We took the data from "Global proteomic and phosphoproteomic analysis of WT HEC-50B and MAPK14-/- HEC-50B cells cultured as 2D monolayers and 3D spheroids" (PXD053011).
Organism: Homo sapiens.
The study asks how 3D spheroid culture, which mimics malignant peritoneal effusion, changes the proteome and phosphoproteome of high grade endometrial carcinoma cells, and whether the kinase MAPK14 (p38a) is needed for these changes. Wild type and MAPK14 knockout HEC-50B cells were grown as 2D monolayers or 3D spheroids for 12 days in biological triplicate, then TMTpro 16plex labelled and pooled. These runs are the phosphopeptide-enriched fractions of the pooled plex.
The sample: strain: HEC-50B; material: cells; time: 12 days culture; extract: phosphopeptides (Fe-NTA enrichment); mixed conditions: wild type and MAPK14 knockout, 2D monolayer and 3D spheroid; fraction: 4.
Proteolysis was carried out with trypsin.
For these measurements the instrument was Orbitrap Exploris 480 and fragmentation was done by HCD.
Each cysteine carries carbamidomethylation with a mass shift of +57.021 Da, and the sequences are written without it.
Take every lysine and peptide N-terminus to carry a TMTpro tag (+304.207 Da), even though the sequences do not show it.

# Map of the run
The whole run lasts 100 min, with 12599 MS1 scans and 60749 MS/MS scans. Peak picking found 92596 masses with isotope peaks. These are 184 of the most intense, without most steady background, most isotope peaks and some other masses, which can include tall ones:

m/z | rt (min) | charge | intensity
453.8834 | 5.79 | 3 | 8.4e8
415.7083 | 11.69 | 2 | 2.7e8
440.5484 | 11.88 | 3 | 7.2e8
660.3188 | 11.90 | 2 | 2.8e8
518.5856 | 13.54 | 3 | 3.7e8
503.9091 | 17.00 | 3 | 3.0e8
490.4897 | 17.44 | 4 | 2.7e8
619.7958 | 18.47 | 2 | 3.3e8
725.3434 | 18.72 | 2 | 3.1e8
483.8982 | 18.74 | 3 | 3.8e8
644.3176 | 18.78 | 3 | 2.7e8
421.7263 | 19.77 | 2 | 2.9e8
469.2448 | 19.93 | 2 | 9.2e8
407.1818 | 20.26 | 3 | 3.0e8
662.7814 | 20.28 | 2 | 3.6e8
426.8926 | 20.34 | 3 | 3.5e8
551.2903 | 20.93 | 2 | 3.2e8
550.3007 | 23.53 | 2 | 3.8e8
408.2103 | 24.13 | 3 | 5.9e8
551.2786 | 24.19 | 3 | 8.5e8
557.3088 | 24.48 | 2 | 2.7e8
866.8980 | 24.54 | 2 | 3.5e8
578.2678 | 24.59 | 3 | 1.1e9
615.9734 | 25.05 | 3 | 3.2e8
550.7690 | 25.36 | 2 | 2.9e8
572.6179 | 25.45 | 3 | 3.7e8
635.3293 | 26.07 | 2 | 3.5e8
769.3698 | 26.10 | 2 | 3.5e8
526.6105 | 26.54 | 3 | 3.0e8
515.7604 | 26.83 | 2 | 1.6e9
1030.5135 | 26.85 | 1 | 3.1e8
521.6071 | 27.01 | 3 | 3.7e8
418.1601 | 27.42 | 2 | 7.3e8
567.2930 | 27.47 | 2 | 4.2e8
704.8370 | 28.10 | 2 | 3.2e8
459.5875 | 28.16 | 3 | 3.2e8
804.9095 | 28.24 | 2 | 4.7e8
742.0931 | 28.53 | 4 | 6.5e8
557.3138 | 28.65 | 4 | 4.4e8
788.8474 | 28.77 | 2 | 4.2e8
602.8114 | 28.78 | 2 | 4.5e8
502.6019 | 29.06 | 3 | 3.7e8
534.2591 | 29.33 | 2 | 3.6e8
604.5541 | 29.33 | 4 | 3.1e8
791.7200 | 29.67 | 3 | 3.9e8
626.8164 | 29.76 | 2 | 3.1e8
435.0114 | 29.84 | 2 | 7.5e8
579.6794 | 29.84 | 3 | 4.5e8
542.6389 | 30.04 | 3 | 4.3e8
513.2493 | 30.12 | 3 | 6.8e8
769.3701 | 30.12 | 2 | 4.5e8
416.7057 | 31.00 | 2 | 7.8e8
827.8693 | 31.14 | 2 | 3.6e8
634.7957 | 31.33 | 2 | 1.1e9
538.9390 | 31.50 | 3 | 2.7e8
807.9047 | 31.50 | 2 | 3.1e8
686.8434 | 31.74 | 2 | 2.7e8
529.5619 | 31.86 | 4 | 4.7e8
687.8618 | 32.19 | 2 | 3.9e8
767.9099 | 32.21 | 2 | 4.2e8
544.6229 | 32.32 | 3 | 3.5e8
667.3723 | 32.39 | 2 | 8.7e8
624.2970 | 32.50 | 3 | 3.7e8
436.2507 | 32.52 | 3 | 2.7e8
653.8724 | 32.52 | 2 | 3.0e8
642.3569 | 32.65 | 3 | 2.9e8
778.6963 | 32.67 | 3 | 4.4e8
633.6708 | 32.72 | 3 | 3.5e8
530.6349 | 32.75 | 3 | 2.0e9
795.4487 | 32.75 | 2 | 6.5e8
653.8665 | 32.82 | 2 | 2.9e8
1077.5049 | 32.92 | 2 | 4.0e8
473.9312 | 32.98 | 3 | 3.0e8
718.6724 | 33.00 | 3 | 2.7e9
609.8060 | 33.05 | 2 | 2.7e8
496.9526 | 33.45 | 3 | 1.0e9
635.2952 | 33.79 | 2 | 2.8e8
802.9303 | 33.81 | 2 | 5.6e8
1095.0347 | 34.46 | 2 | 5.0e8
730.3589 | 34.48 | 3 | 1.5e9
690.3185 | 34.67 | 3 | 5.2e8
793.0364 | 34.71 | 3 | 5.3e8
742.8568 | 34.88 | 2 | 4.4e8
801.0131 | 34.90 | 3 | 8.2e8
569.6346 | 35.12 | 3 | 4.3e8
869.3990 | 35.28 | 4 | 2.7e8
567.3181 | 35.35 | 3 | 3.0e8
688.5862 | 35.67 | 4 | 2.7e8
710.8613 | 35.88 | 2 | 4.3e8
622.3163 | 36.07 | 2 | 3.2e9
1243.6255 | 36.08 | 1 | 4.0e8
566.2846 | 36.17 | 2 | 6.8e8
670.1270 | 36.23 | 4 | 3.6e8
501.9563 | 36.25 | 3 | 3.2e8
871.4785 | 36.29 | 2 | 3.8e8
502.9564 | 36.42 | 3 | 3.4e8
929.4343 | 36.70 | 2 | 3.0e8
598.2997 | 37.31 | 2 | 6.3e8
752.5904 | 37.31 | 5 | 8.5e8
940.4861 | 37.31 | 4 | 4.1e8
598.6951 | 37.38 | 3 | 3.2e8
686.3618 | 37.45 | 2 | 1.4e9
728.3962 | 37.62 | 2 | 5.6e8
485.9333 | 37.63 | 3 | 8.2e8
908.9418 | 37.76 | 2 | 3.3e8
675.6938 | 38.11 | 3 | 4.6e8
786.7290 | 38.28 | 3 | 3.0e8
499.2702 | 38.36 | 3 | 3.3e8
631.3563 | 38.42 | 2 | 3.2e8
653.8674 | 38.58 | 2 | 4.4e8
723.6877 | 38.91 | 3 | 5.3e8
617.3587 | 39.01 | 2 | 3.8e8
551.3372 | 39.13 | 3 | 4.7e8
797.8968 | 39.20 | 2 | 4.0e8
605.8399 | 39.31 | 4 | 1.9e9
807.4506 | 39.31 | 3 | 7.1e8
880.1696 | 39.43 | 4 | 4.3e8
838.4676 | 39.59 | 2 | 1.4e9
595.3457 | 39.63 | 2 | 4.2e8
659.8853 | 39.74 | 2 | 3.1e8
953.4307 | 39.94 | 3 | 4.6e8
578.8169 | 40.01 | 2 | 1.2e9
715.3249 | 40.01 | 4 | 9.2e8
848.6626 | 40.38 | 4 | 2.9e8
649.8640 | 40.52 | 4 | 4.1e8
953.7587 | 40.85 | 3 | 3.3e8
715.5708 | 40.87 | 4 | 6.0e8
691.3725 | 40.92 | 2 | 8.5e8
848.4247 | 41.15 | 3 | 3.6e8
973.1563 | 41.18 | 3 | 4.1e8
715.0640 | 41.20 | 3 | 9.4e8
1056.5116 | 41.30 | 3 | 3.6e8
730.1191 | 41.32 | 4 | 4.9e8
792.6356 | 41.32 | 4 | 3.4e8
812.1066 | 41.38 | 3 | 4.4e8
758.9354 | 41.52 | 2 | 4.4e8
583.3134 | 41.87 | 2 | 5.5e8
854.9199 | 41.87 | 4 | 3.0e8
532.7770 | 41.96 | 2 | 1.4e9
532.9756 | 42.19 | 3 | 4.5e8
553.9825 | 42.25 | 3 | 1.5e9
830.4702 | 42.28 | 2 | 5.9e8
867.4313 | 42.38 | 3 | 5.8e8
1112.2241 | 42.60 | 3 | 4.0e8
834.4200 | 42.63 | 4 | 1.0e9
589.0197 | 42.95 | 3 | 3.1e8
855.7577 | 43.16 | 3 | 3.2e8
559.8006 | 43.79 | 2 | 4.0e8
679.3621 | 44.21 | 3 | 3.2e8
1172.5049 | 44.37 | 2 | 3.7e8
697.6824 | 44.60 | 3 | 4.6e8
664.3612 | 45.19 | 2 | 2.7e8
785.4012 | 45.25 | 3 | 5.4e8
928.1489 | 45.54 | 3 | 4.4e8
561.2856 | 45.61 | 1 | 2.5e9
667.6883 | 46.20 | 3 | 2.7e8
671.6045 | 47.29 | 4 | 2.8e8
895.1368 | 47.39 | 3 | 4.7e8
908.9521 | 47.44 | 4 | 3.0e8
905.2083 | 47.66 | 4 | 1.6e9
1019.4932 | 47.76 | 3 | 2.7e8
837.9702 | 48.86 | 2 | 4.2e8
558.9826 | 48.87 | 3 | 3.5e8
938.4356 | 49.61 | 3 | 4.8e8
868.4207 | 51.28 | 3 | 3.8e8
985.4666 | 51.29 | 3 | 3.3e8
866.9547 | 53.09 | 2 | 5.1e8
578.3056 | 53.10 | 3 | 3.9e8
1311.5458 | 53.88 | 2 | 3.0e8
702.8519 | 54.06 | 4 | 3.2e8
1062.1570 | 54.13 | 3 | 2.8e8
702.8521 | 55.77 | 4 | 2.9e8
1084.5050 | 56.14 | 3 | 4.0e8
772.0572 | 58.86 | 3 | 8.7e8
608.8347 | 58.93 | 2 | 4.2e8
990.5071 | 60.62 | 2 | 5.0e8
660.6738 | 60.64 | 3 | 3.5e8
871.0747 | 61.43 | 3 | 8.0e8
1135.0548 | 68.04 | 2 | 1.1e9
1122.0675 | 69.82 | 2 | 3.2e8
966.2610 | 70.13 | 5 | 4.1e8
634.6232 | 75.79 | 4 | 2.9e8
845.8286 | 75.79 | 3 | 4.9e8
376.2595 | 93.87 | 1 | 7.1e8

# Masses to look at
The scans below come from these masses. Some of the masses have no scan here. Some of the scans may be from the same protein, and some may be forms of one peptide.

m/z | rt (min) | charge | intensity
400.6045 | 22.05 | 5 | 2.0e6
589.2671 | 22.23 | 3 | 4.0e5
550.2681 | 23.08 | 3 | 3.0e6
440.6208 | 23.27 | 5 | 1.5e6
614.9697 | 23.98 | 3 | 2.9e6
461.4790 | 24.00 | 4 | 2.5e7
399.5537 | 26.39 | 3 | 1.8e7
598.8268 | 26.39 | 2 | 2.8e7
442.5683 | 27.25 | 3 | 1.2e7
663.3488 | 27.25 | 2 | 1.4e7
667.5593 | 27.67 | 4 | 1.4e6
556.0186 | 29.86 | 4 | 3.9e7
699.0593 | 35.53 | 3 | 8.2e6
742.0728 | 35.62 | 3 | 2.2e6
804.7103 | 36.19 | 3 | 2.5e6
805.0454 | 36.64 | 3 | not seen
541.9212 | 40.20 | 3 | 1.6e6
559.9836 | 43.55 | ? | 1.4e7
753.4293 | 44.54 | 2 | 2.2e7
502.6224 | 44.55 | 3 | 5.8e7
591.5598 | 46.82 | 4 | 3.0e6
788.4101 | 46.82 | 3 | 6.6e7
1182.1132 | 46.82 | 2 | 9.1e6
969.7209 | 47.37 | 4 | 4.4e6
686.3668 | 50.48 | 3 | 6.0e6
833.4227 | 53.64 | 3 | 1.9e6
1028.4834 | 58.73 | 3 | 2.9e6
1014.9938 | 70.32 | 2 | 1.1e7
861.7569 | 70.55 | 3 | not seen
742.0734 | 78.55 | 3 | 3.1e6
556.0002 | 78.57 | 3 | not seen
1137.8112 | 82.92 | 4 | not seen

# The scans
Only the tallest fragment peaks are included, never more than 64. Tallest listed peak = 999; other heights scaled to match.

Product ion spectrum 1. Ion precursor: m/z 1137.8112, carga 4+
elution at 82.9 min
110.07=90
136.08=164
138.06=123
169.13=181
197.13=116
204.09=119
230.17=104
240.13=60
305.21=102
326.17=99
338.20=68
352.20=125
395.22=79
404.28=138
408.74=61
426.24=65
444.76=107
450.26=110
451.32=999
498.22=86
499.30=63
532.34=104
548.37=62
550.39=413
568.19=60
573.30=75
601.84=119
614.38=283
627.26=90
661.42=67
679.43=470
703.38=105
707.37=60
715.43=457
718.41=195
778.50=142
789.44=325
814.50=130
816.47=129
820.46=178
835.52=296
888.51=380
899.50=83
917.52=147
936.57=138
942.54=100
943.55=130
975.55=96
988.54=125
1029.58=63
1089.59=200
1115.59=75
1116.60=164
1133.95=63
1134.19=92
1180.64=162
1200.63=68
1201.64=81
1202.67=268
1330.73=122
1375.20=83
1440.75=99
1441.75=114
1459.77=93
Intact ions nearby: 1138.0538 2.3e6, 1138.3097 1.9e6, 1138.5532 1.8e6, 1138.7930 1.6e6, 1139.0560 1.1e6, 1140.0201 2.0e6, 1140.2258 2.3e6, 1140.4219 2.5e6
Ranked matches:
1. GHGFITPADGGPDIFLHIS[Phospho]DVEGEYVPVEGDEVTYK (favoured)
2. GHGFIT[Phospho]PADGGPDIFLHISDVEGEYVPVEGDEVTYK (outside chance)
3. GHGFITPADGGPDIFLHISDVEGEY[Phospho]VPVEGDEVTYK (outside chance)
From: Calcium-regulated heat-stable protein 1 (CARHSP1, Q9Y2V2)
Identified fragments, taking the likeliest candidate:
110.07	immonium H
136.08	immonium Y
305.21	intact tag
326.17	int(PDI)
352.20	b4++
408.74	b5++
450.26	b6-H2O++
451.32	y1
498.22	int(PVEGD)
499.30	b2
614.38	y2
627.26	int(PVEGDE)
703.38	b4
715.43	y3
814.50	y4
816.47	b5
899.50	b6-H2O
917.52	b6
943.55	y5
1115.59	y7
1200.63	b9
1440.75	y10
1441.75	y10 isotope

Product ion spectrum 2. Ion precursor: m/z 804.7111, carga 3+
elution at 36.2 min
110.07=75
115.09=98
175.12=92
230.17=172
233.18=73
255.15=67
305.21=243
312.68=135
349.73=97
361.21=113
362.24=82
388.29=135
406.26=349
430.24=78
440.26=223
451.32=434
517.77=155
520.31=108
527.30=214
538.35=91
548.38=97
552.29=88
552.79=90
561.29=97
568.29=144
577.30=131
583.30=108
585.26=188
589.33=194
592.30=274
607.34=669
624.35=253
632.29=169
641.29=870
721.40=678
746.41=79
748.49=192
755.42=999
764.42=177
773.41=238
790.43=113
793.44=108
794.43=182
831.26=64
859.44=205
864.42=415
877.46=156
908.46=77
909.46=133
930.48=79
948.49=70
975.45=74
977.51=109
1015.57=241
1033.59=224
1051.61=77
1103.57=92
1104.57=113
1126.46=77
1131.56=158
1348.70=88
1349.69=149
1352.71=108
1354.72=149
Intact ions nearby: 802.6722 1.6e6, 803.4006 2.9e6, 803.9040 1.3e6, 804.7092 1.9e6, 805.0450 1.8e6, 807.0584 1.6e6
Ranked matches:
1. AGSSPCLGSSSAASS[Phospho]PPPPASR (probable)
2. AGSSPCLGSSSAAS[Phospho]SPPPPASR (outside chance)
From: Helicase SRCAP (SRCAP, Q6ZRS2)
Identified fragments, taking the likeliest candidate:
175.12	y1
255.15	y5-H2O++
305.21	intact tag
312.68	y6++
361.21	y7++
430.24	y4
520.31	b3
527.30	y5
589.33	b4-H2O
607.34	b4
624.35	y6
721.40	y7
790.43	y8-H3PO4
864.42	b6
877.46	y9-H3PO4
948.49	y10-H3PO4
975.45	y9
977.51	b7
1103.57	b9-H2O
1104.57	b9-H2O isotope

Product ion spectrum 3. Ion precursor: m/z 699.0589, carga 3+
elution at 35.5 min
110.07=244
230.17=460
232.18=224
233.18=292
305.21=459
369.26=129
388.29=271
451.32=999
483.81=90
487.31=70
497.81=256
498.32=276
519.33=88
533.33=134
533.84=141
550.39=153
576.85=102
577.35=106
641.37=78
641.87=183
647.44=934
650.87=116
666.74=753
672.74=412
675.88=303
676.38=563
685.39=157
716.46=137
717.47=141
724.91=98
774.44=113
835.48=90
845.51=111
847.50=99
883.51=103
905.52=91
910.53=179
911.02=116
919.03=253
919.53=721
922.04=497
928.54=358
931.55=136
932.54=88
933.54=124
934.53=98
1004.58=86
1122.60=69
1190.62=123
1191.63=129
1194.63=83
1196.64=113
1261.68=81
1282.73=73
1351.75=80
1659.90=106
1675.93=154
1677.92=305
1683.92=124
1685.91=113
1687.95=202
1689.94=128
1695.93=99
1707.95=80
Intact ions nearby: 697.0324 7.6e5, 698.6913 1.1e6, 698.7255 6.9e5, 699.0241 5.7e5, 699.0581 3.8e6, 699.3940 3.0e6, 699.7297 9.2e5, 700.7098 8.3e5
Ranked matches:
1. KQEASES[Phospho]PVK (secure)
From: Forkhead box protein K2 (FOXK2, Q01167)
Identified fragments:
305.21	intact tag
369.26	b1++
451.32	y1
497.81	b3++
498.32	b3++ isotope
533.33	b4++
533.84	b4++ isotope
550.39	y2
576.85	b5++
577.35	b5++ isotope
641.37	b6++
647.44	y3
675.88	b7-H3PO4++
716.46	y4-H3PO4
845.51	y5-H3PO4
932.54	y6-H3PO4

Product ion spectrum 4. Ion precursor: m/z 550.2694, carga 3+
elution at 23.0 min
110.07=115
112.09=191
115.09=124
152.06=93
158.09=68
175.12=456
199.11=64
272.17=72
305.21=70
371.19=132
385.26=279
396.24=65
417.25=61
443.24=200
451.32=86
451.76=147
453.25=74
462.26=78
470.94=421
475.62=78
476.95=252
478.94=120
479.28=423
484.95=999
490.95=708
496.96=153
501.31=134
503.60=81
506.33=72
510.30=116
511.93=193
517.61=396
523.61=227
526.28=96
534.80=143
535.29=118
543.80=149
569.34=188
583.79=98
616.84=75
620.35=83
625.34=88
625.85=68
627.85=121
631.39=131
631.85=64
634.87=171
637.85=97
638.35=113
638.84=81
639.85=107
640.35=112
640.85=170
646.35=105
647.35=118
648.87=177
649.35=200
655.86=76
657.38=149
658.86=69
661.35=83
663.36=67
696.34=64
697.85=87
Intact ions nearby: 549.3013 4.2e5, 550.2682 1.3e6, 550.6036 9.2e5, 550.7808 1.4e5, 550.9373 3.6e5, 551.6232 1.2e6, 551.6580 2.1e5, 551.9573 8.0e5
Ranked matches:
1. S[Phospho]RERS[Phospho]PSPLR (uncertain)
2. SRERS[Phospho]PS[Phospho]PLR (outside chance)
3. S[Phospho]RERSPS[Phospho]PLR (outside chance)
From: Calcium-regulated heat-stable protein 1 (CARHSP1, Q9Y2V2)
Identified fragments, taking the likeliest candidate:
112.09	immonium R-NH3
158.09	y1-NH3
175.12	y1
305.21	intact tag
385.26	y3
462.26	y8-H3PO4++
517.61	parent-H3PO4+++
569.34	y5
583.79	b7-H3PO4++
638.35	y6-H3PO4

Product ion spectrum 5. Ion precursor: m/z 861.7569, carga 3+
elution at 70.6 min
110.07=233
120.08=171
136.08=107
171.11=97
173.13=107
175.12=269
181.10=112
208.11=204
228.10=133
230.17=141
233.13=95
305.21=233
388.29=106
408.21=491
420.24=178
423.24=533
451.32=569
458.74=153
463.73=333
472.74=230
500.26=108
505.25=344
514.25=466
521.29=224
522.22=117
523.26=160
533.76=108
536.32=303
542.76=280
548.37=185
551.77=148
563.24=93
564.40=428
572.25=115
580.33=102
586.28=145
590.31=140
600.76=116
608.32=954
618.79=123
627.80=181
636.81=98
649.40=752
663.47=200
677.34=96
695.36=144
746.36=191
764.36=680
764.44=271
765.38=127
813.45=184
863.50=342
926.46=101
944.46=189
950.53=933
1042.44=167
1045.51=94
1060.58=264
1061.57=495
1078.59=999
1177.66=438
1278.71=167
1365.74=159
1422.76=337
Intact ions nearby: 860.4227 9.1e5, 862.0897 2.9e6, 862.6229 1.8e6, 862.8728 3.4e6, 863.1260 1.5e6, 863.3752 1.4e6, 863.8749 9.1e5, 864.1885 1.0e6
Ranked matches:
1. DTSSS[Phospho]PTTGSTVQSVDLIFTR (secure)
From: RWD domain-containing protein 2B (RWDD2B, P57060)
Identified fragments:
120.08	immonium F
175.12	y1
305.21	intact tag
420.24	b1
423.24	y3
521.29	b2
536.32	y4
580.33	a3
590.31	b3-H2O
608.32	b3
649.40	y5
677.34	b4-H2O
695.36	b4
863.50	y7
950.53	y8
1042.44	b7-H2O
1060.58	y9-H2O
1061.57	y9-NH3
1078.59	y9
1177.66	y10
1278.71	y11
1365.74	y12
1422.76	y13

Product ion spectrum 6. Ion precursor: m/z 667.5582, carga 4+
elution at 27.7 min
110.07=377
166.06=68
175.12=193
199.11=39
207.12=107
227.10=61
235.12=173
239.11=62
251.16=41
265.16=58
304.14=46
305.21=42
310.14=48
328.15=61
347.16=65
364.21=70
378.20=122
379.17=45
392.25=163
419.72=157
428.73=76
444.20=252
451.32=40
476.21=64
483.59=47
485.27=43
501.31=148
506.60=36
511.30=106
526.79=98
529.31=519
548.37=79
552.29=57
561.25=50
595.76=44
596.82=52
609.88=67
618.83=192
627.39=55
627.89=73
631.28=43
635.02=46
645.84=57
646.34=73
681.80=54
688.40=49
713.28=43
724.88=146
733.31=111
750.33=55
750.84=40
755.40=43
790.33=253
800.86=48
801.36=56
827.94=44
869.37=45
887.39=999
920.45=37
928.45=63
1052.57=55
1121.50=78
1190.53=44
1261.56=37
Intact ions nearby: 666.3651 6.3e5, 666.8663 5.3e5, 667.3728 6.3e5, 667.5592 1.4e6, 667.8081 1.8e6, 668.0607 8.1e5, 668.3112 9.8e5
Ranked matches:
1. SHPETLTHTAS[Phospho]PHPGGAEEGDR (probable)
From: Ankyrin repeat and SAM domain-containing protein 1A (ANKS1A, Q92625)
Identified fragments:
110.07	immonium H
175.12	y1
199.11	int(PE-CO)
207.12	int(HP-CO)
227.10	int(PE)
235.12	int(HP)
239.11	int(TH)
265.16	b2++
305.21	intact tag
310.14	int(PET-H2O)
328.15	int(PET)
347.16	y3
378.20	b4++
392.25	b1
419.72	b5-H2O++
428.73	b5++
444.20	y9++
476.21	y4
485.27	b6++
501.31	a2
511.30	b2-H2O
526.79	b7-H2O++
529.31	b2
561.25	y11++
595.76	y12-H3PO4++
631.28	y13-H3PO4++
645.84	b9-H2O++
646.34	b9-H2O++ isotope
681.80	y14-H3PO4++
724.88	b11-H3PO4++
733.31	y7
750.33	y15-H3PO4++
755.40	b4
790.33	y8
800.86	y16-H3PO4++
801.36	y16-H3PO4++ isotope
869.37	y9-H2O
887.39	y9
1052.57	b7-H2O
1121.50	y11
1190.53	y12-H3PO4
1261.56	y13-H3PO4

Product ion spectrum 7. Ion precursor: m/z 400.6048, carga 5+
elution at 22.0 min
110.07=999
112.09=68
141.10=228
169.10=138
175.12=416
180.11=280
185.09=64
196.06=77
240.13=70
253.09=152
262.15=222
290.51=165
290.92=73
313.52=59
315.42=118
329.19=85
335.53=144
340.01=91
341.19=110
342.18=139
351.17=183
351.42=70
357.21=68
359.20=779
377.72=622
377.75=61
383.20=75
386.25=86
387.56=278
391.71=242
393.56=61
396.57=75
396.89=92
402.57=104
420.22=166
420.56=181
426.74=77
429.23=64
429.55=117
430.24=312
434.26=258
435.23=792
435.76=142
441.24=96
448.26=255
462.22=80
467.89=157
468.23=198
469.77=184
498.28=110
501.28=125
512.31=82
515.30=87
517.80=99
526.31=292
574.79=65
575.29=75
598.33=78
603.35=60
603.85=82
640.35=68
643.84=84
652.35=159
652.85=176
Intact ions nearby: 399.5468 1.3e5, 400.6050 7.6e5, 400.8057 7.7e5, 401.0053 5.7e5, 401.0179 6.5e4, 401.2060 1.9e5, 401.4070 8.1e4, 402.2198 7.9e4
Ranked matches:
1. RRHDS[Phospho]LHDPAAPSR (secure)
From: Ankyrin repeat and SAM domain-containing protein 1A (ANKS1A, Q92625)
Identified fragments:
110.07	immonium H
112.09	immonium R-NH3
141.10	int(PA-CO)
169.10	int(PA)
175.12	y1
180.11	y3++
185.09	int(PS)
240.13	int(PAA)
253.09	int(HD)
262.15	y2
290.51	b4+++
341.19	y3-H2O
342.18	y3-NH3
359.20	y3
426.74	b4-NH3++
429.55	b7+++
430.24	y4
467.89	b8+++
468.23	b8+++ isotope
469.77	b5-H3PO4++
501.28	y5
526.31	b6-H3PO4++
575.29	b6++
598.33	y6
652.35	b8-H3PO4++
652.85	b8-H3PO4++ isotope

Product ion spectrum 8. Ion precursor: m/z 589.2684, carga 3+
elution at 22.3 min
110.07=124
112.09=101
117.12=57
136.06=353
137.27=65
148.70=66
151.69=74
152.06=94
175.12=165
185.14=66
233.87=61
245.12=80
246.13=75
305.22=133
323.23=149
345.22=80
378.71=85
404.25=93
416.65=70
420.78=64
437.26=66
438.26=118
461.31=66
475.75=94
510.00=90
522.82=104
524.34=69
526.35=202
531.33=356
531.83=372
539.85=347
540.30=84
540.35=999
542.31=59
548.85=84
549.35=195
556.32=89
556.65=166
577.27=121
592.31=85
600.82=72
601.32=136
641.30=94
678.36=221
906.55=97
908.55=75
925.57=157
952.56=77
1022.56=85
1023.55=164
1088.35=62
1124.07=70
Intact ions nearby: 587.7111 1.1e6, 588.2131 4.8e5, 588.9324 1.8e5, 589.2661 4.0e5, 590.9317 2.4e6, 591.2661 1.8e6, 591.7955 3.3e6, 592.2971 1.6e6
Ranked matches: none found

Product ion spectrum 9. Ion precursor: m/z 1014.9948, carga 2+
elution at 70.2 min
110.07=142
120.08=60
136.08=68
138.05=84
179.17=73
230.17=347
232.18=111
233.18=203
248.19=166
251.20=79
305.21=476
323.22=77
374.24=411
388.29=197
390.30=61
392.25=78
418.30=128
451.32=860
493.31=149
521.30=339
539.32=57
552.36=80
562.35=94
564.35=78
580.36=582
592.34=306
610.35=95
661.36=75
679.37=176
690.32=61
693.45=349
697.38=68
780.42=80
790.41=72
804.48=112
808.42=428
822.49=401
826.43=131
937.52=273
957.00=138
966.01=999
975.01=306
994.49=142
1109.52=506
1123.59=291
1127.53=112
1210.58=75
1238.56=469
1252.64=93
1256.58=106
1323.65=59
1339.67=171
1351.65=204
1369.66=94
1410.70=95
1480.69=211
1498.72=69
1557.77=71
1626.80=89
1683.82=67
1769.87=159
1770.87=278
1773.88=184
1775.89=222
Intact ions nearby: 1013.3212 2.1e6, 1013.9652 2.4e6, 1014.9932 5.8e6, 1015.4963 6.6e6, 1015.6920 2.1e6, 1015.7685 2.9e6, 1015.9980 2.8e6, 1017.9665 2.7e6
Ranked matches:
1. S[Phospho]FASEWDEIEK (secure)
From: Ankyrin repeat and SAM domain-containing protein 1A (ANKS1A, Q92625)
Identified fragments:
120.08	immonium F
305.21	intact tag
451.32	y1
521.30	b2-H3PO4
562.35	y2-H2O
580.36	y2
592.34	b3-H3PO4
679.37	b4-H3PO4
690.32	b3
693.45	y3
804.48	y4-H2O
808.42	b5-H3PO4
822.49	y4
937.52	y5
966.01	parent-H3PO4++
994.49	b6-H3PO4
1109.52	b7-H3PO4
1123.59	y6
1238.56	b8-H3PO4
1252.64	y7
1339.67	y8
1351.65	b9-H3PO4
1410.70	y9
1480.69	b10-H3PO4
1557.77	y10

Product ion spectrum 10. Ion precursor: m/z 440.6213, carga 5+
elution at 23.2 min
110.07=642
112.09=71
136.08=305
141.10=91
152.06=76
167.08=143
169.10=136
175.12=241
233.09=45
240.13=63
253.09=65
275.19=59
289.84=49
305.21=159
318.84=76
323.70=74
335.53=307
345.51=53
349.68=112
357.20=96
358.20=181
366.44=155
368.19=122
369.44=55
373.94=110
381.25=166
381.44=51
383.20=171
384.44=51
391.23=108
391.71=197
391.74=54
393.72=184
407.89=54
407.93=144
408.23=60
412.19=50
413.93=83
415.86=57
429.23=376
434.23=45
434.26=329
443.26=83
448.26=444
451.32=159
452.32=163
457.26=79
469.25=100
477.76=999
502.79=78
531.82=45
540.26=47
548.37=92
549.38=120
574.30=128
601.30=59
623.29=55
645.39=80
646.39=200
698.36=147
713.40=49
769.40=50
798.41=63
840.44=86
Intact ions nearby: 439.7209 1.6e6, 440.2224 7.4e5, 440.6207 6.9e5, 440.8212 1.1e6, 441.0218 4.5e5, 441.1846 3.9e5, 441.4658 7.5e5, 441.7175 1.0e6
Ranked matches:
1. RHDS[Phospho]LHDPAAPSRAER (secure)
From: Ankyrin repeat and SAM domain-containing protein 1A (ANKS1A, Q92625)
Identified fragments:
110.07	immonium H
112.09	immonium R-NH3
141.10	int(PA-CO)
169.10	int(PA)
175.12	y1
240.13	int(PAA)
253.09	int(HD)
305.21	intact tag
318.84	y9+++
349.68	y6-NH3++
357.20	b3++
358.20	y6++
393.72	y7++
415.86	b7+++
429.23	y8++
448.26	b5-H3PO4++
469.25	y9-NH3++
477.76	y9++
574.30	b7-H3PO4++
601.30	y5-NH3
623.29	b7++
698.36	y6-NH3
713.40	b3
769.40	y7-NH3
840.44	y8-NH3

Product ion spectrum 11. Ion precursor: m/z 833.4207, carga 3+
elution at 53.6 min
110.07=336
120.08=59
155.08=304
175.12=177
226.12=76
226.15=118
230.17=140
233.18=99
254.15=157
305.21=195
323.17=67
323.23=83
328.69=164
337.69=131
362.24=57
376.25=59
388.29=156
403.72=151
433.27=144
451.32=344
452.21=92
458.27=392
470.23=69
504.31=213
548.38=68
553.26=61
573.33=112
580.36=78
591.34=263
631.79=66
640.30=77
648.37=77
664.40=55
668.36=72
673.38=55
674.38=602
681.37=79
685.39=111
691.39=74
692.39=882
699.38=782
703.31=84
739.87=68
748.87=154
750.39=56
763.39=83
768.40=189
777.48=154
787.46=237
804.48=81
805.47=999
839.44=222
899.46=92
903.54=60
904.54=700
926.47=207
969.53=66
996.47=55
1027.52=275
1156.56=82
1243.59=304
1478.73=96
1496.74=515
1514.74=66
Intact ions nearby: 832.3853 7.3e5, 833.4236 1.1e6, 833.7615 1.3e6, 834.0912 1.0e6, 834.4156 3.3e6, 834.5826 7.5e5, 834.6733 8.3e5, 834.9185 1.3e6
Ranked matches:
1. GAASTLVPGVSETSAS[Phospho]PGSPSVR (probable)
From: Helicase SRCAP (SRCAP, Q6ZRS2)
Identified fragments:
155.08	int(PG)
175.12	y1
254.15	int(VPG)
305.21	intact tag
362.24	b1
433.27	b2
458.27	y4
470.23	int(PGVSE)
504.31	b3
573.33	b4-H2O
591.34	b4
664.40	a5
674.38	b5-H2O
681.37	y7-H2O
692.39	b5
699.38	y7
748.87	y16-H3PO4++
768.40	y8-H3PO4
777.48	a6
787.46	b6-H2O
805.47	b6
839.44	y9-H3PO4
904.54	b7
926.47	y10-H3PO4
1027.52	y11-H3PO4
1156.56	y12-H3PO4
1243.59	y13-H3PO4
1496.74	y16-H3PO4

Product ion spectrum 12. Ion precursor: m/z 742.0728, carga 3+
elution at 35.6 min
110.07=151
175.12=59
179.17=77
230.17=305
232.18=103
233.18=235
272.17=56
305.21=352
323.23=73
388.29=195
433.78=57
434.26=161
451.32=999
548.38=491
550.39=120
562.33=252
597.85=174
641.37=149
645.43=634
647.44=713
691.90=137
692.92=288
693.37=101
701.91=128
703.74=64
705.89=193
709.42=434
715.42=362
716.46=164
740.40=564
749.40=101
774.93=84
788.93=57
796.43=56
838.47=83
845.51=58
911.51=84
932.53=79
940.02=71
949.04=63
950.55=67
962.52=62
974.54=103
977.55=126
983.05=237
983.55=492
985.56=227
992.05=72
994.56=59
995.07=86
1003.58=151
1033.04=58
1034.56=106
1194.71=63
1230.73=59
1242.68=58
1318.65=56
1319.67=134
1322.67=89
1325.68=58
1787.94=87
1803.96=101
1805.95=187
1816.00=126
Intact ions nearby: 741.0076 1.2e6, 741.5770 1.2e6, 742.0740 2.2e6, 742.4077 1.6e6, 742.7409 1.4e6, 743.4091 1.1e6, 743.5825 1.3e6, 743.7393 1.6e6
Relative to scan 3, the neutral mass is about 129.04 Da heavier. Recurring here: that scan's y1, y2 and y3. Shifted by that mass, divided by the ion's charge: that scan's b1++ to 433.78 (b2++ here), b3++ to 562.33 (b4++ here), b4++ to 597.85 (b5++ here), b5++ to 641.37 (b6++ here), b6++ to 705.89 (b7++ here).
Ranked matches:
1. EKQEASES[Phospho]PVK (secure)
From: Forkhead box protein K2 (FOXK2, Q01167)
Identified fragments:
305.21	intact tag
433.78	b2++
434.26	b1
451.32	y1
550.39	y2
562.33	b4++
597.85	b5++
641.37	b6++
647.44	y3
705.89	b7++
709.42	parent-H3PO4+++
716.46	y4-H3PO4
740.40	b8-H3PO4++
788.93	b9-H3PO4++
796.43	y4-H2O
838.47	b10-H3PO4++
845.51	y5-H3PO4
932.53	y6-H3PO4
1003.58	y7-H3PO4
1194.71	b5

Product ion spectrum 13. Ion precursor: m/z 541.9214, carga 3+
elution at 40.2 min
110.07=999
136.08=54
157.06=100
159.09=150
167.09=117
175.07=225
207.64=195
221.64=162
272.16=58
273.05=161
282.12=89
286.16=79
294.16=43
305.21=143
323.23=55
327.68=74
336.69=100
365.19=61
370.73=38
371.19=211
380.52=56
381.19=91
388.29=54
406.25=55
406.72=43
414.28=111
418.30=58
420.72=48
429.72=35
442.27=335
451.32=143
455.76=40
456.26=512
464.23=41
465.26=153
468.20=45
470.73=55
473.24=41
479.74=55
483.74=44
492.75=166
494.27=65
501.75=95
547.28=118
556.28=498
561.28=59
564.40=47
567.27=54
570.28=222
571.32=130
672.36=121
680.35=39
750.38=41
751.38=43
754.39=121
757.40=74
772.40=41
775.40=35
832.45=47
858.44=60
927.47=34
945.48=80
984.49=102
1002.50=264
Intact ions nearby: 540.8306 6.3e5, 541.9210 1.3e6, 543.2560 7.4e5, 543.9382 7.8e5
Ranked matches:
1. HETWSGHVIS[Phospho]S (probable)
2. HETWSGHVISS[Phospho] (outside chance)
From: Calcium-regulated heat-stable protein 1 (CARHSP1, Q9Y2V2)
Identified fragments, taking the likeliest candidate:
110.07	immonium H
159.09	immonium W
175.07	y2-H3PO4
221.64	b1++
273.05	y2
282.12	int(SGH)
286.16	b2++
294.16	int(GHV)
305.21	intact tag
327.68	b3-H2O++
336.69	b3++
381.19	int(SGHV)
414.28	a1
420.72	b4-H2O++
429.72	b4++
442.27	b1
464.23	b5-H2O++
468.20	int(WSGH)
473.24	b5++
492.75	b6-H2O++
501.75	b6++
561.28	b7-H2O++
570.28	b7++
571.32	b2
672.36	b3
858.44	b4
945.48	b5
984.49	b6-H2O
1002.50	b6

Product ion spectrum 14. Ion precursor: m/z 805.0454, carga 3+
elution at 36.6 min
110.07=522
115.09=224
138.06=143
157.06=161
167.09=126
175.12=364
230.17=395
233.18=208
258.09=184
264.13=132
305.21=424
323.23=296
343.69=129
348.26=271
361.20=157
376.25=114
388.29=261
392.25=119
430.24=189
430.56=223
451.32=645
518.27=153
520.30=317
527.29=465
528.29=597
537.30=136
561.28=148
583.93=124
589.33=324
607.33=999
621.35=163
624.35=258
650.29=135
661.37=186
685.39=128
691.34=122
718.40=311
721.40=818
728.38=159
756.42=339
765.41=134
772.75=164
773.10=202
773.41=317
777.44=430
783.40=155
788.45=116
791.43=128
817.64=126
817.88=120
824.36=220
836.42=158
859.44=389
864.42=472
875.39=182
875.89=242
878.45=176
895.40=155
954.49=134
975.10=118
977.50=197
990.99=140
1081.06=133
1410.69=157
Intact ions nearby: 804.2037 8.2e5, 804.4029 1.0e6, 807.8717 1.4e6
Ranked matches:
1. AGSSPCLGSSSAASS[Phospho]PPPPASR picked at isotope +1 (uncertain)
2. AGSSPCLGSSSAAS[Phospho]SPPPPASR picked at isotope +1 (outside chance)
From: Helicase SRCAP (SRCAP, Q6ZRS2)
Identified fragments, taking the likeliest candidate:
175.12	y1
305.21	intact tag
348.26	a1
361.20	y7++
376.25	b1
430.24	y4
520.30	b3
527.29	y5
589.33	b4-H2O
607.33	b4
624.35	y6
721.40	y7
864.42	b6
977.50	b7

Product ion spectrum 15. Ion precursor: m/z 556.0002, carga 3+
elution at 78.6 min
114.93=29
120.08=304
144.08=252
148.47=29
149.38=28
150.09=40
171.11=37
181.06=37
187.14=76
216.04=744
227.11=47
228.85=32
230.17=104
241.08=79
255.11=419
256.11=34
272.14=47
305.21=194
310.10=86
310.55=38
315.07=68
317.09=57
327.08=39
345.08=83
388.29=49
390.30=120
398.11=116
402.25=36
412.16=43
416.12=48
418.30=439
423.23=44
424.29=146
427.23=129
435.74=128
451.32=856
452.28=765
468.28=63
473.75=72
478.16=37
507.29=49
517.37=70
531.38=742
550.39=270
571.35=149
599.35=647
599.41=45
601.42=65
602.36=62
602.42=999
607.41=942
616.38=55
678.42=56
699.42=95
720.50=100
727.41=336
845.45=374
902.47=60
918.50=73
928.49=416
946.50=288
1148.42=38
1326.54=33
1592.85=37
Ranked matches:
1. LLAY[Phospho]TLGVK (secure)
From: Elongation factor 1-alpha 1 (EEF1A1, P68104) (or a close relative)
Identified fragments:
171.11	int(LG)
216.04	immonium Y(ph)
305.21	intact tag
315.07	int(AY[Phospho])
317.09	int(Y[Phospho]T-CO)
327.08	int(Y[Phospho]T-H2O)
345.08	int(Y[Phospho]T)
390.30	a1
398.11	int(AY[Phospho]T-H2O)
416.12	int(AY[Phospho]T)
418.30	b1
451.32	y1
531.38	b2
550.39	y2
602.42	b3
607.41	y3
720.50	y4
845.45	b4
918.50	a5
928.49	b5-H2O
946.50	b5

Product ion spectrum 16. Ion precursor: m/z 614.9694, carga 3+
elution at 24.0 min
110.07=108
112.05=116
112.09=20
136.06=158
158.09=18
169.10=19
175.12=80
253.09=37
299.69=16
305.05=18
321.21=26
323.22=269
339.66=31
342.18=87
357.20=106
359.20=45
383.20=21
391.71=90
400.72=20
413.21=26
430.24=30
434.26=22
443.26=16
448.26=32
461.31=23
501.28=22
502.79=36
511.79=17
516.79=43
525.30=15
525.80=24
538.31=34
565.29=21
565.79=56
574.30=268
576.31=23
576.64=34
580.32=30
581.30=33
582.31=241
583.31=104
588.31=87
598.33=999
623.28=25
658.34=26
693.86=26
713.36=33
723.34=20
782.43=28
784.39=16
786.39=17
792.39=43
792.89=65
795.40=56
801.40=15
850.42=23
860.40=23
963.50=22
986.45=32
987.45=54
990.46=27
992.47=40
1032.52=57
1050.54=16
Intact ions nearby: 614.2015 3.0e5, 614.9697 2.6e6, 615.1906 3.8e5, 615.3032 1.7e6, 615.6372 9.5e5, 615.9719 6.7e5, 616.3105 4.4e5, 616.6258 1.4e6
Against scan 7, this peptide measures about 156.10 Da lighter. Recurring here: scan 7's y1, y3, y4, y5 and y6.
Ranked matches:
1. RHDS[Phospho]LHDPAAPSR (secure)
From: Ankyrin repeat and SAM domain-containing protein 1A (ANKS1A, Q92625)
Identified fragments:
110.07	immonium H
112.09	immonium R-NH3
158.09	y1-NH3
169.10	int(PA)
175.12	y1
253.09	int(HD)
299.69	b2++
342.18	y3-NH3
357.20	b3++
359.20	y3
391.71	b4-H3PO4++
413.21	y4-NH3
430.24	y4
448.26	b5-H3PO4++
461.31	b1
501.28	y5
516.79	b6-H3PO4++
574.30	b7-H3PO4++
580.32	y6-H2O
581.30	y6-NH3
582.31	parent-H3PO4+++
598.33	y6
623.28	b7++
658.34	b9-H3PO4++
693.86	b10-H3PO4++
713.36	y7
782.43	b4-H3PO4
850.42	y8
963.50	y9
1032.52	y10-H3PO4

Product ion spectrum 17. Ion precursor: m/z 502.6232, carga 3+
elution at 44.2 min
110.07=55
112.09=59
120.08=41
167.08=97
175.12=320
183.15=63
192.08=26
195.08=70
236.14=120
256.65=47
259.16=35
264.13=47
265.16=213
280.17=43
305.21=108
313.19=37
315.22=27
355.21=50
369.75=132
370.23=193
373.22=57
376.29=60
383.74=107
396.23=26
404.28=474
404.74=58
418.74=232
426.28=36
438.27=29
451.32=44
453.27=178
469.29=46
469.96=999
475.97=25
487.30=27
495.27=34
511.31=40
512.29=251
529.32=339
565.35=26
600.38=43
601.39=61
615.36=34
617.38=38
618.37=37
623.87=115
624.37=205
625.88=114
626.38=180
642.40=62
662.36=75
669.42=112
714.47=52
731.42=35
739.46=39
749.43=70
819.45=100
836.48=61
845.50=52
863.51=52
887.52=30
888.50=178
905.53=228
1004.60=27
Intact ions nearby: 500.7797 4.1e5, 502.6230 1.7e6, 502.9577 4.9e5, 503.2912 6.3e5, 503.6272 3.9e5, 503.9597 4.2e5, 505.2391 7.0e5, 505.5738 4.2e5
Ranked matches:
1. VVPS[Phospho]PLPTRR (secure)
From: Calcium-regulated heat-stable protein 1 (CARHSP1, Q9Y2V2)
Identified fragments:
112.09	immonium R-NH3
175.12	y1
256.65	y4-NH3++
265.16	y4++
305.21	intact tag
355.21	int(PTR)
370.23	y6++
376.29	a1
404.28	b1
404.74	y7-H3PO4++
453.27	y8-H3PO4++
469.96	parent-H3PO4+++
511.31	y4-H2O
512.29	y4-NH3
529.32	y4
565.35	int(PLPTR)
617.38	b9-H3PO4++
642.40	y5
669.42	b4-H3PO4
739.46	y6
905.53	y8-H3PO4
1004.60	y9-H3PO4

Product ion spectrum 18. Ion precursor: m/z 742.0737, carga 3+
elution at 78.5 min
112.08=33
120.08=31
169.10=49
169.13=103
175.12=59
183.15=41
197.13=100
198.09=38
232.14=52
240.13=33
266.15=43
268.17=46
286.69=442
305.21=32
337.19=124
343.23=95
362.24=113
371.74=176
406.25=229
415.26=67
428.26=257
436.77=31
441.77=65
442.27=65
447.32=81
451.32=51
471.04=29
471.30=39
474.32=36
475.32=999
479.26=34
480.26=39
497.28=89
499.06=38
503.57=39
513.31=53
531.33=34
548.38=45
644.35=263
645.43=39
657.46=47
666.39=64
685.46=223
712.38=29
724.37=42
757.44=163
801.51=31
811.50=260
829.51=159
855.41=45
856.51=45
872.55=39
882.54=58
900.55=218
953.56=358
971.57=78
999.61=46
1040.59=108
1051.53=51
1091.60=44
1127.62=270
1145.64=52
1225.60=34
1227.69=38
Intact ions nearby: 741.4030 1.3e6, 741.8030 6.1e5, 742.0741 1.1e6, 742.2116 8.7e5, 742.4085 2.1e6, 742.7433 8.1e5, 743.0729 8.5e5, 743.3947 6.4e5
Ranked matches:
1. GLPLGSAVSSPVLFS[Phospho]PVGR (secure)
From: Nuclear pore complex protein Nup133 (NUP133, Q8WUM0)
Identified fragments:
120.08	immonium F
169.13	int(PV-CO)
175.12	y1
197.13	int(PV)
232.14	y2
268.17	int(PLG)
305.21	intact tag
362.24	b1
428.26	y4
447.32	a2
475.32	b2
497.28	y5-H3PO4
644.35	y6-H3PO4
657.46	a4
685.46	b4
757.44	y7-H3PO4
801.51	a6
811.50	b6-H2O
829.51	b6
855.41	y7
856.51	y8-H3PO4
872.55	a7
882.54	b7-H2O
900.55	b7
953.56	y9-H3PO4
999.61	b8
1040.59	y10-H3PO4
1051.53	y9
1127.62	y11-H3PO4
1225.60	y11

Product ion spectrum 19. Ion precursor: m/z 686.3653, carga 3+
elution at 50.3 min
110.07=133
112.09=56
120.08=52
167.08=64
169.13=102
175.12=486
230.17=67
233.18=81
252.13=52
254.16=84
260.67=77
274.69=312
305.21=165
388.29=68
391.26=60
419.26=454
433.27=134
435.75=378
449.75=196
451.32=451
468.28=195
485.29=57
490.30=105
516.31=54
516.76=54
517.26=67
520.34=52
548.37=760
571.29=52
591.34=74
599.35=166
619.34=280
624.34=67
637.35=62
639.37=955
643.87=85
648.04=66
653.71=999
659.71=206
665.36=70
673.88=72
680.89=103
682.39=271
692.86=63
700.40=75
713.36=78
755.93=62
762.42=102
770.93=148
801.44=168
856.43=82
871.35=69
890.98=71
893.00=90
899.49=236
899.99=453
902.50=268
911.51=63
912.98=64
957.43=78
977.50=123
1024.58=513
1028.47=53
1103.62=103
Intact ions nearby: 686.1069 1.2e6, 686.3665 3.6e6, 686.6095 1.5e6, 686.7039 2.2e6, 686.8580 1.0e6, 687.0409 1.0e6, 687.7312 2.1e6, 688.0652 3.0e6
Ranked matches:
1. NPPS[Phospho]PRPSQLPVLDR (secure)
From: Helicase SRCAP (SRCAP, Q6ZRS2)
Identified fragments:
112.09	immonium R-NH3
175.12	y1
254.16	int(PR)
305.21	intact tag
391.26	a1
419.26	b1
468.28	b6-H3PO4++
516.31	b2
517.26	b6++
599.35	y5
624.34	b9-H3PO4++
639.37	y11++
653.71	parent-H3PO4+++
673.88	y12-H3PO4++
680.89	b10-H3PO4++
682.39	b4-H3PO4
770.93	y14-H3PO4++
893.00	b14-H3PO4++
1024.58	y9

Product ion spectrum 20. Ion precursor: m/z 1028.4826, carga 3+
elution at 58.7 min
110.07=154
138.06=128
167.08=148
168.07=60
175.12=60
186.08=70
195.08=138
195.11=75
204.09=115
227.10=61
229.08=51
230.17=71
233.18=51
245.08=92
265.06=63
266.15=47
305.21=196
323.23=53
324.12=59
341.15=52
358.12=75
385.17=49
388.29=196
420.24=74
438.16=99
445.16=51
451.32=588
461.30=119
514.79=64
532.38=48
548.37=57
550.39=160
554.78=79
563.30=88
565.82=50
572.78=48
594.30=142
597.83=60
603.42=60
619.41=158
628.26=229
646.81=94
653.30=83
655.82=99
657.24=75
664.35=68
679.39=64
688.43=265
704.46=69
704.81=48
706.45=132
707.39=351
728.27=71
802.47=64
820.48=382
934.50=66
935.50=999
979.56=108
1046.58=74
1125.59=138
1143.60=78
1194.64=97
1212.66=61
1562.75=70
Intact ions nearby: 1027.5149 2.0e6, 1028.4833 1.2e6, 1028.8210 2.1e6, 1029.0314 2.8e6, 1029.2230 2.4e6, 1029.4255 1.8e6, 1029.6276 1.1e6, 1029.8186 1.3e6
Ranked matches:
1. DSSIIDPGTEQDLPS[Phospho]PENSS[Phospho]VK (probable)
From: Ubiquitin carboxyl-terminal hydrolase 34 (USP34, Q70CQ2)
Identified fragments:
227.10	int(PE)
265.06	int(PS[Phospho])
305.21	intact tag
341.15	int(PEN)
385.17	int(PGTE)
420.24	b1
451.32	y1
532.38	y2-H2O
550.39	y2
572.78	y7++
594.30	b3
619.41	y3-H3PO4
628.26	int(PGTEQD)
655.82	y9-H3PO4++
679.39	a4
704.81	y9++
706.45	y4-H3PO4
707.39	b4
820.48	b5
935.50	b6
1046.58	y7-H3PO4
1562.75	b12

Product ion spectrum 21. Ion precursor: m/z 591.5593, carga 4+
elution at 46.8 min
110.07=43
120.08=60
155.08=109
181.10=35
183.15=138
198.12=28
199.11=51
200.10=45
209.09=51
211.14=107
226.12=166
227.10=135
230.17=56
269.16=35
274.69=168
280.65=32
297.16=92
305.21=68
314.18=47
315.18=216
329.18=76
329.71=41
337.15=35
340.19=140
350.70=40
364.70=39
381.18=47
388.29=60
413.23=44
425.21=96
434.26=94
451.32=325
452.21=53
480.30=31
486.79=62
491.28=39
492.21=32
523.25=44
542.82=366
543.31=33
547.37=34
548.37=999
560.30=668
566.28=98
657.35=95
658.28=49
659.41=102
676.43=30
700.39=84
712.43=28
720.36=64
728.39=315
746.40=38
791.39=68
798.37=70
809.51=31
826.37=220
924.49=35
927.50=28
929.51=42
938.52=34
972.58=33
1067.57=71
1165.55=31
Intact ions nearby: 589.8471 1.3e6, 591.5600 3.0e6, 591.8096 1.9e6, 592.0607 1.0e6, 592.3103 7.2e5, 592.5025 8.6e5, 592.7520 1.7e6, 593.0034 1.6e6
Ranked matches:
1. EGS[Phospho]PAPLEPEPGAAQPK (secure)
From: Forkhead box protein K2 (FOXK2, Q01167)
Identified fragments:
155.08	int(PG)
183.15	int(PL-CO)
198.12	int(QP-CO)
199.11	int(EP-CO)
200.10	int(AQ)
209.09	int(EP-H2O)
211.14	int(PL)
226.12	int(QP)
227.10	int(EP)
274.69	y2++
297.16	int(AQP)
305.21	intact tag
340.19	int(PLE)
381.18	int(PEPG)
425.21	int(PGAAQ)
434.26	b1
451.32	y1
452.21	int(PEPGA)
486.79	y7++
491.28	b2
523.25	int(PEPGAA)
548.37	y2
560.30	b3-H3PO4
566.28	int(PLEPE)
657.35	b4-H3PO4
658.28	b3
659.41	y3-NH3
676.43	y3
728.39	b5-H3PO4
798.37	a5
826.37	b5
938.52	b7-H3PO4
972.58	y7
1067.57	b8-H3PO4
1165.55	b8

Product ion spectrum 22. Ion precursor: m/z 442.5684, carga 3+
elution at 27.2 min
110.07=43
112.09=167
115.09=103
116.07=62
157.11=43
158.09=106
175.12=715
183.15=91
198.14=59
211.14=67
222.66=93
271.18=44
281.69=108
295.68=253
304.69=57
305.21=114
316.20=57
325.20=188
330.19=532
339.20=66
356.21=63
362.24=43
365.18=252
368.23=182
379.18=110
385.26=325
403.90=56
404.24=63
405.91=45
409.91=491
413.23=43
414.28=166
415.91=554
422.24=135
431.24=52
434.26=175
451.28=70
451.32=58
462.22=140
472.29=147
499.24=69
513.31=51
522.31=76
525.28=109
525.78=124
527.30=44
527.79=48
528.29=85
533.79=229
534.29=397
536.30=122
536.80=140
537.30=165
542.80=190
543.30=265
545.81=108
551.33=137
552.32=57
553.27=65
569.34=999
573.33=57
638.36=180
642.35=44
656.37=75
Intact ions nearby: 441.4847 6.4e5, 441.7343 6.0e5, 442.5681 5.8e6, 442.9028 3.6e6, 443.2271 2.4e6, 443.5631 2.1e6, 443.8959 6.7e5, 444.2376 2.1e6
Ranked matches:
1. ERS[Phospho]PSPLR (secure)
From: Calcium-regulated heat-stable protein 1 (CARHSP1, Q9Y2V2)
Identified fragments:
112.09	immonium R-NH3
157.11	y1-H2O
158.09	y1-NH3
175.12	y1
183.15	int(PL-CO)
211.14	int(PL)
271.18	y2-NH3
295.68	b2++
305.21	intact tag
330.19	b3-H3PO4++
368.23	y3-NH3
379.18	b3++
385.26	y3
409.91	parent-H3PO4+++
422.24	b5-H3PO4++
434.26	b1
462.22	b5-H2O++
472.29	y4
551.33	y5-H2O
552.32	y5-NH3
569.34	y5
573.33	b2-NH3
638.36	y6-H3PO4

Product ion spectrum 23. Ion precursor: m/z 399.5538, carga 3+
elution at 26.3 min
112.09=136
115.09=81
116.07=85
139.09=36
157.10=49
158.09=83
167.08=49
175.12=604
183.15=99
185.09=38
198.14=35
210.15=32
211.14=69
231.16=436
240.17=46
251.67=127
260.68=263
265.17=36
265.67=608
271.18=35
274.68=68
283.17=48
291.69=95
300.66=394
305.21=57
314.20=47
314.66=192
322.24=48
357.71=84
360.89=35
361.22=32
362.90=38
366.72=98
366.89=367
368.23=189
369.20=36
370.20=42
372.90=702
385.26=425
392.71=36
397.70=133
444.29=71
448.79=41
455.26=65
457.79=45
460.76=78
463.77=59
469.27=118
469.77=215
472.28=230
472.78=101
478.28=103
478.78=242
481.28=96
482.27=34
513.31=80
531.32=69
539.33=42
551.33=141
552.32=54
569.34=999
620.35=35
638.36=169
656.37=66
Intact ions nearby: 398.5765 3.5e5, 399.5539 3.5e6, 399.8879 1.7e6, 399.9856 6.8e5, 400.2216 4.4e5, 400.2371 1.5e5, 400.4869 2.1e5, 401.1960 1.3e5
Against scan 22, the neutral mass is about 129.04 Da lighter. The peaks in common include that scan's y1, y3, y4 and y5. Shifted by that mass, divided by the ion's charge: that scan's b2++ to 231.16 (b1++ here), b3++ to 314.66 (b2++ here).
Ranked matches:
1. RS[Phospho]PSPLR (probable)
2. RS[Phospho]PSPIR (outside chance)
From: Calcium-regulated heat-stable protein 1 (CARHSP1, Q9Y2V2) (or a close relative)
Identified fragments, taking the likeliest candidate:
112.09	immonium R-NH3
157.10	int(PS-CO)
158.09	y1-NH3
167.08	int(PS-H2O)
175.12	y1
183.15	int(PL-CO)
185.09	int(PS)
211.14	int(PL)
231.16	b1++
265.67	b2-H3PO4++
271.18	y2-NH3
305.21	intact tag
314.20	b3-H3PO4++
314.66	b2++
357.71	b4-H3PO4++
366.89	parent-H3PO4+++
368.23	y3-NH3
385.26	y3
397.70	b4-H2O++
455.26	y4-NH3
472.28	y4
551.33	y5-H2O
552.32	y5-NH3
569.34	y5
638.36	y6-H3PO4

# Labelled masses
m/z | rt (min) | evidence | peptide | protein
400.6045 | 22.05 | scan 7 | RRHDS[Phospho]LHDPAAPSR | ANKS1A
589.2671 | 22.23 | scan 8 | unassigned | -
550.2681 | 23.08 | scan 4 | S[Phospho]RERS[Phospho]PSPLR (site uncertain) | CARHSP1
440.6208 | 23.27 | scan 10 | RHDS[Phospho]LHDPAAPSRAER | ANKS1A
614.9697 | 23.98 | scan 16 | RHDS[Phospho]LHDPAAPSR | ANKS1A
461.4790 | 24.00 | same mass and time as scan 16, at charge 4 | RHDS[Phospho]LHDPAAPSR | ANKS1A
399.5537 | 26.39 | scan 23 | RS[Phospho]PSPLR | CARHSP1 (or a close relative)
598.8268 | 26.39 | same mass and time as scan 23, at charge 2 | RS[Phospho]PSPLR | CARHSP1 (or a close relative)
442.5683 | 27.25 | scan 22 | ERS[Phospho]PSPLR | CARHSP1
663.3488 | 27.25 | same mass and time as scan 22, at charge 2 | ERS[Phospho]PSPLR | CARHSP1
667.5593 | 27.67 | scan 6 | SHPETLTHTAS[Phospho]PHPGGAEEGDR | ANKS1A
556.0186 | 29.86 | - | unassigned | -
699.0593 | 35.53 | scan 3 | KQEASES[Phospho]PVK | FOXK2
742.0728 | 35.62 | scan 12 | EKQEASES[Phospho]PVK | FOXK2
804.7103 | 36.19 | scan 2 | AGSSPCLGSSSAASS[Phospho]PPPPASR (site uncertain) | SRCAP
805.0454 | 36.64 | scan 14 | AGSSPCLGSSSAASS[Phospho]PPPPASR picked at isotope +1 (site uncertain) | SRCAP
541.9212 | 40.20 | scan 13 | HETWSGHVIS[Phospho]S (site uncertain) | CARHSP1
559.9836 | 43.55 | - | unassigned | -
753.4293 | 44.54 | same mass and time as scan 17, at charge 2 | VVPS[Phospho]PLPTRR | CARHSP1
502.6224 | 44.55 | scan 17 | VVPS[Phospho]PLPTRR | CARHSP1
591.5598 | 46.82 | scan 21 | EGS[Phospho]PAPLEPEPGAAQPK | FOXK2
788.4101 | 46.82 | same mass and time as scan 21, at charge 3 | EGS[Phospho]PAPLEPEPGAAQPK | FOXK2
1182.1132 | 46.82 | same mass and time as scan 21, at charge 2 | EGS[Phospho]PAPLEPEPGAAQPK | FOXK2
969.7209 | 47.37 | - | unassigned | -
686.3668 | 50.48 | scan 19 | NPPS[Phospho]PRPSQLPVLDR | SRCAP
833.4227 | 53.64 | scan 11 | GAASTLVPGVSETSAS[Phospho]PGSPSVR | SRCAP
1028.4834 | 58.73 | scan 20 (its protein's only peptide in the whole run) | DSSIIDPGTEQDLPS[Phospho]PENSS[Phospho]VK | USP34 (rests on one peptide)
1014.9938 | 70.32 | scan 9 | S[Phospho]FASEWDEIEK | ANKS1A
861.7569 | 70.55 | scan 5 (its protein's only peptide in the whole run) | DTSSS[Phospho]PTTGSTVQSVDLIFTR | RWDD2B (rests on one peptide)
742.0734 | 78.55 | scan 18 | GLPLGSAVSSPVLFS[Phospho]PVGR | NUP133
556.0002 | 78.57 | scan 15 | LLAY[Phospho]TLGVK | EEF1A1 (or a close relative)
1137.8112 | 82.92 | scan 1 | GHGFITPADGGPDIFLHIS[Phospho]DVEGEYVPVEGDEVTYK (site uncertain) | CARHSP1

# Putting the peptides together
- Scans 1, 4, 13, 17, 22 and 23: 6 peptides of Calcium-regulated heat-stable protein 1 (CARHSP1, Q9Y2V2). These scans cover residues 26-35, 38-47, 75-110 and 137-147 of its 147 residues. 1 of the peptides could also come from a close relative.
- Scans 2, 11, 14 and 19: 3 peptides of Helicase SRCAP (SRCAP, Q6ZRS2). These scans cover residues 260-281, 2772-2794 and 3013-3027 of its 3230 residues.
- Scans 3, 12 and 21: 3 peptides of Forkhead box protein K2 (FOXK2, Q01167). These scans cover residues 163-173 and 396-412 of its 660 residues.
- Scans 6, 7, 9, 10 and 16: 5 peptides of Ankyrin repeat and SAM domain-containing protein 1A (ANKS1A, Q92625). These scans cover residues 579-600, 663-673 and 883-899 of its 1134 residues.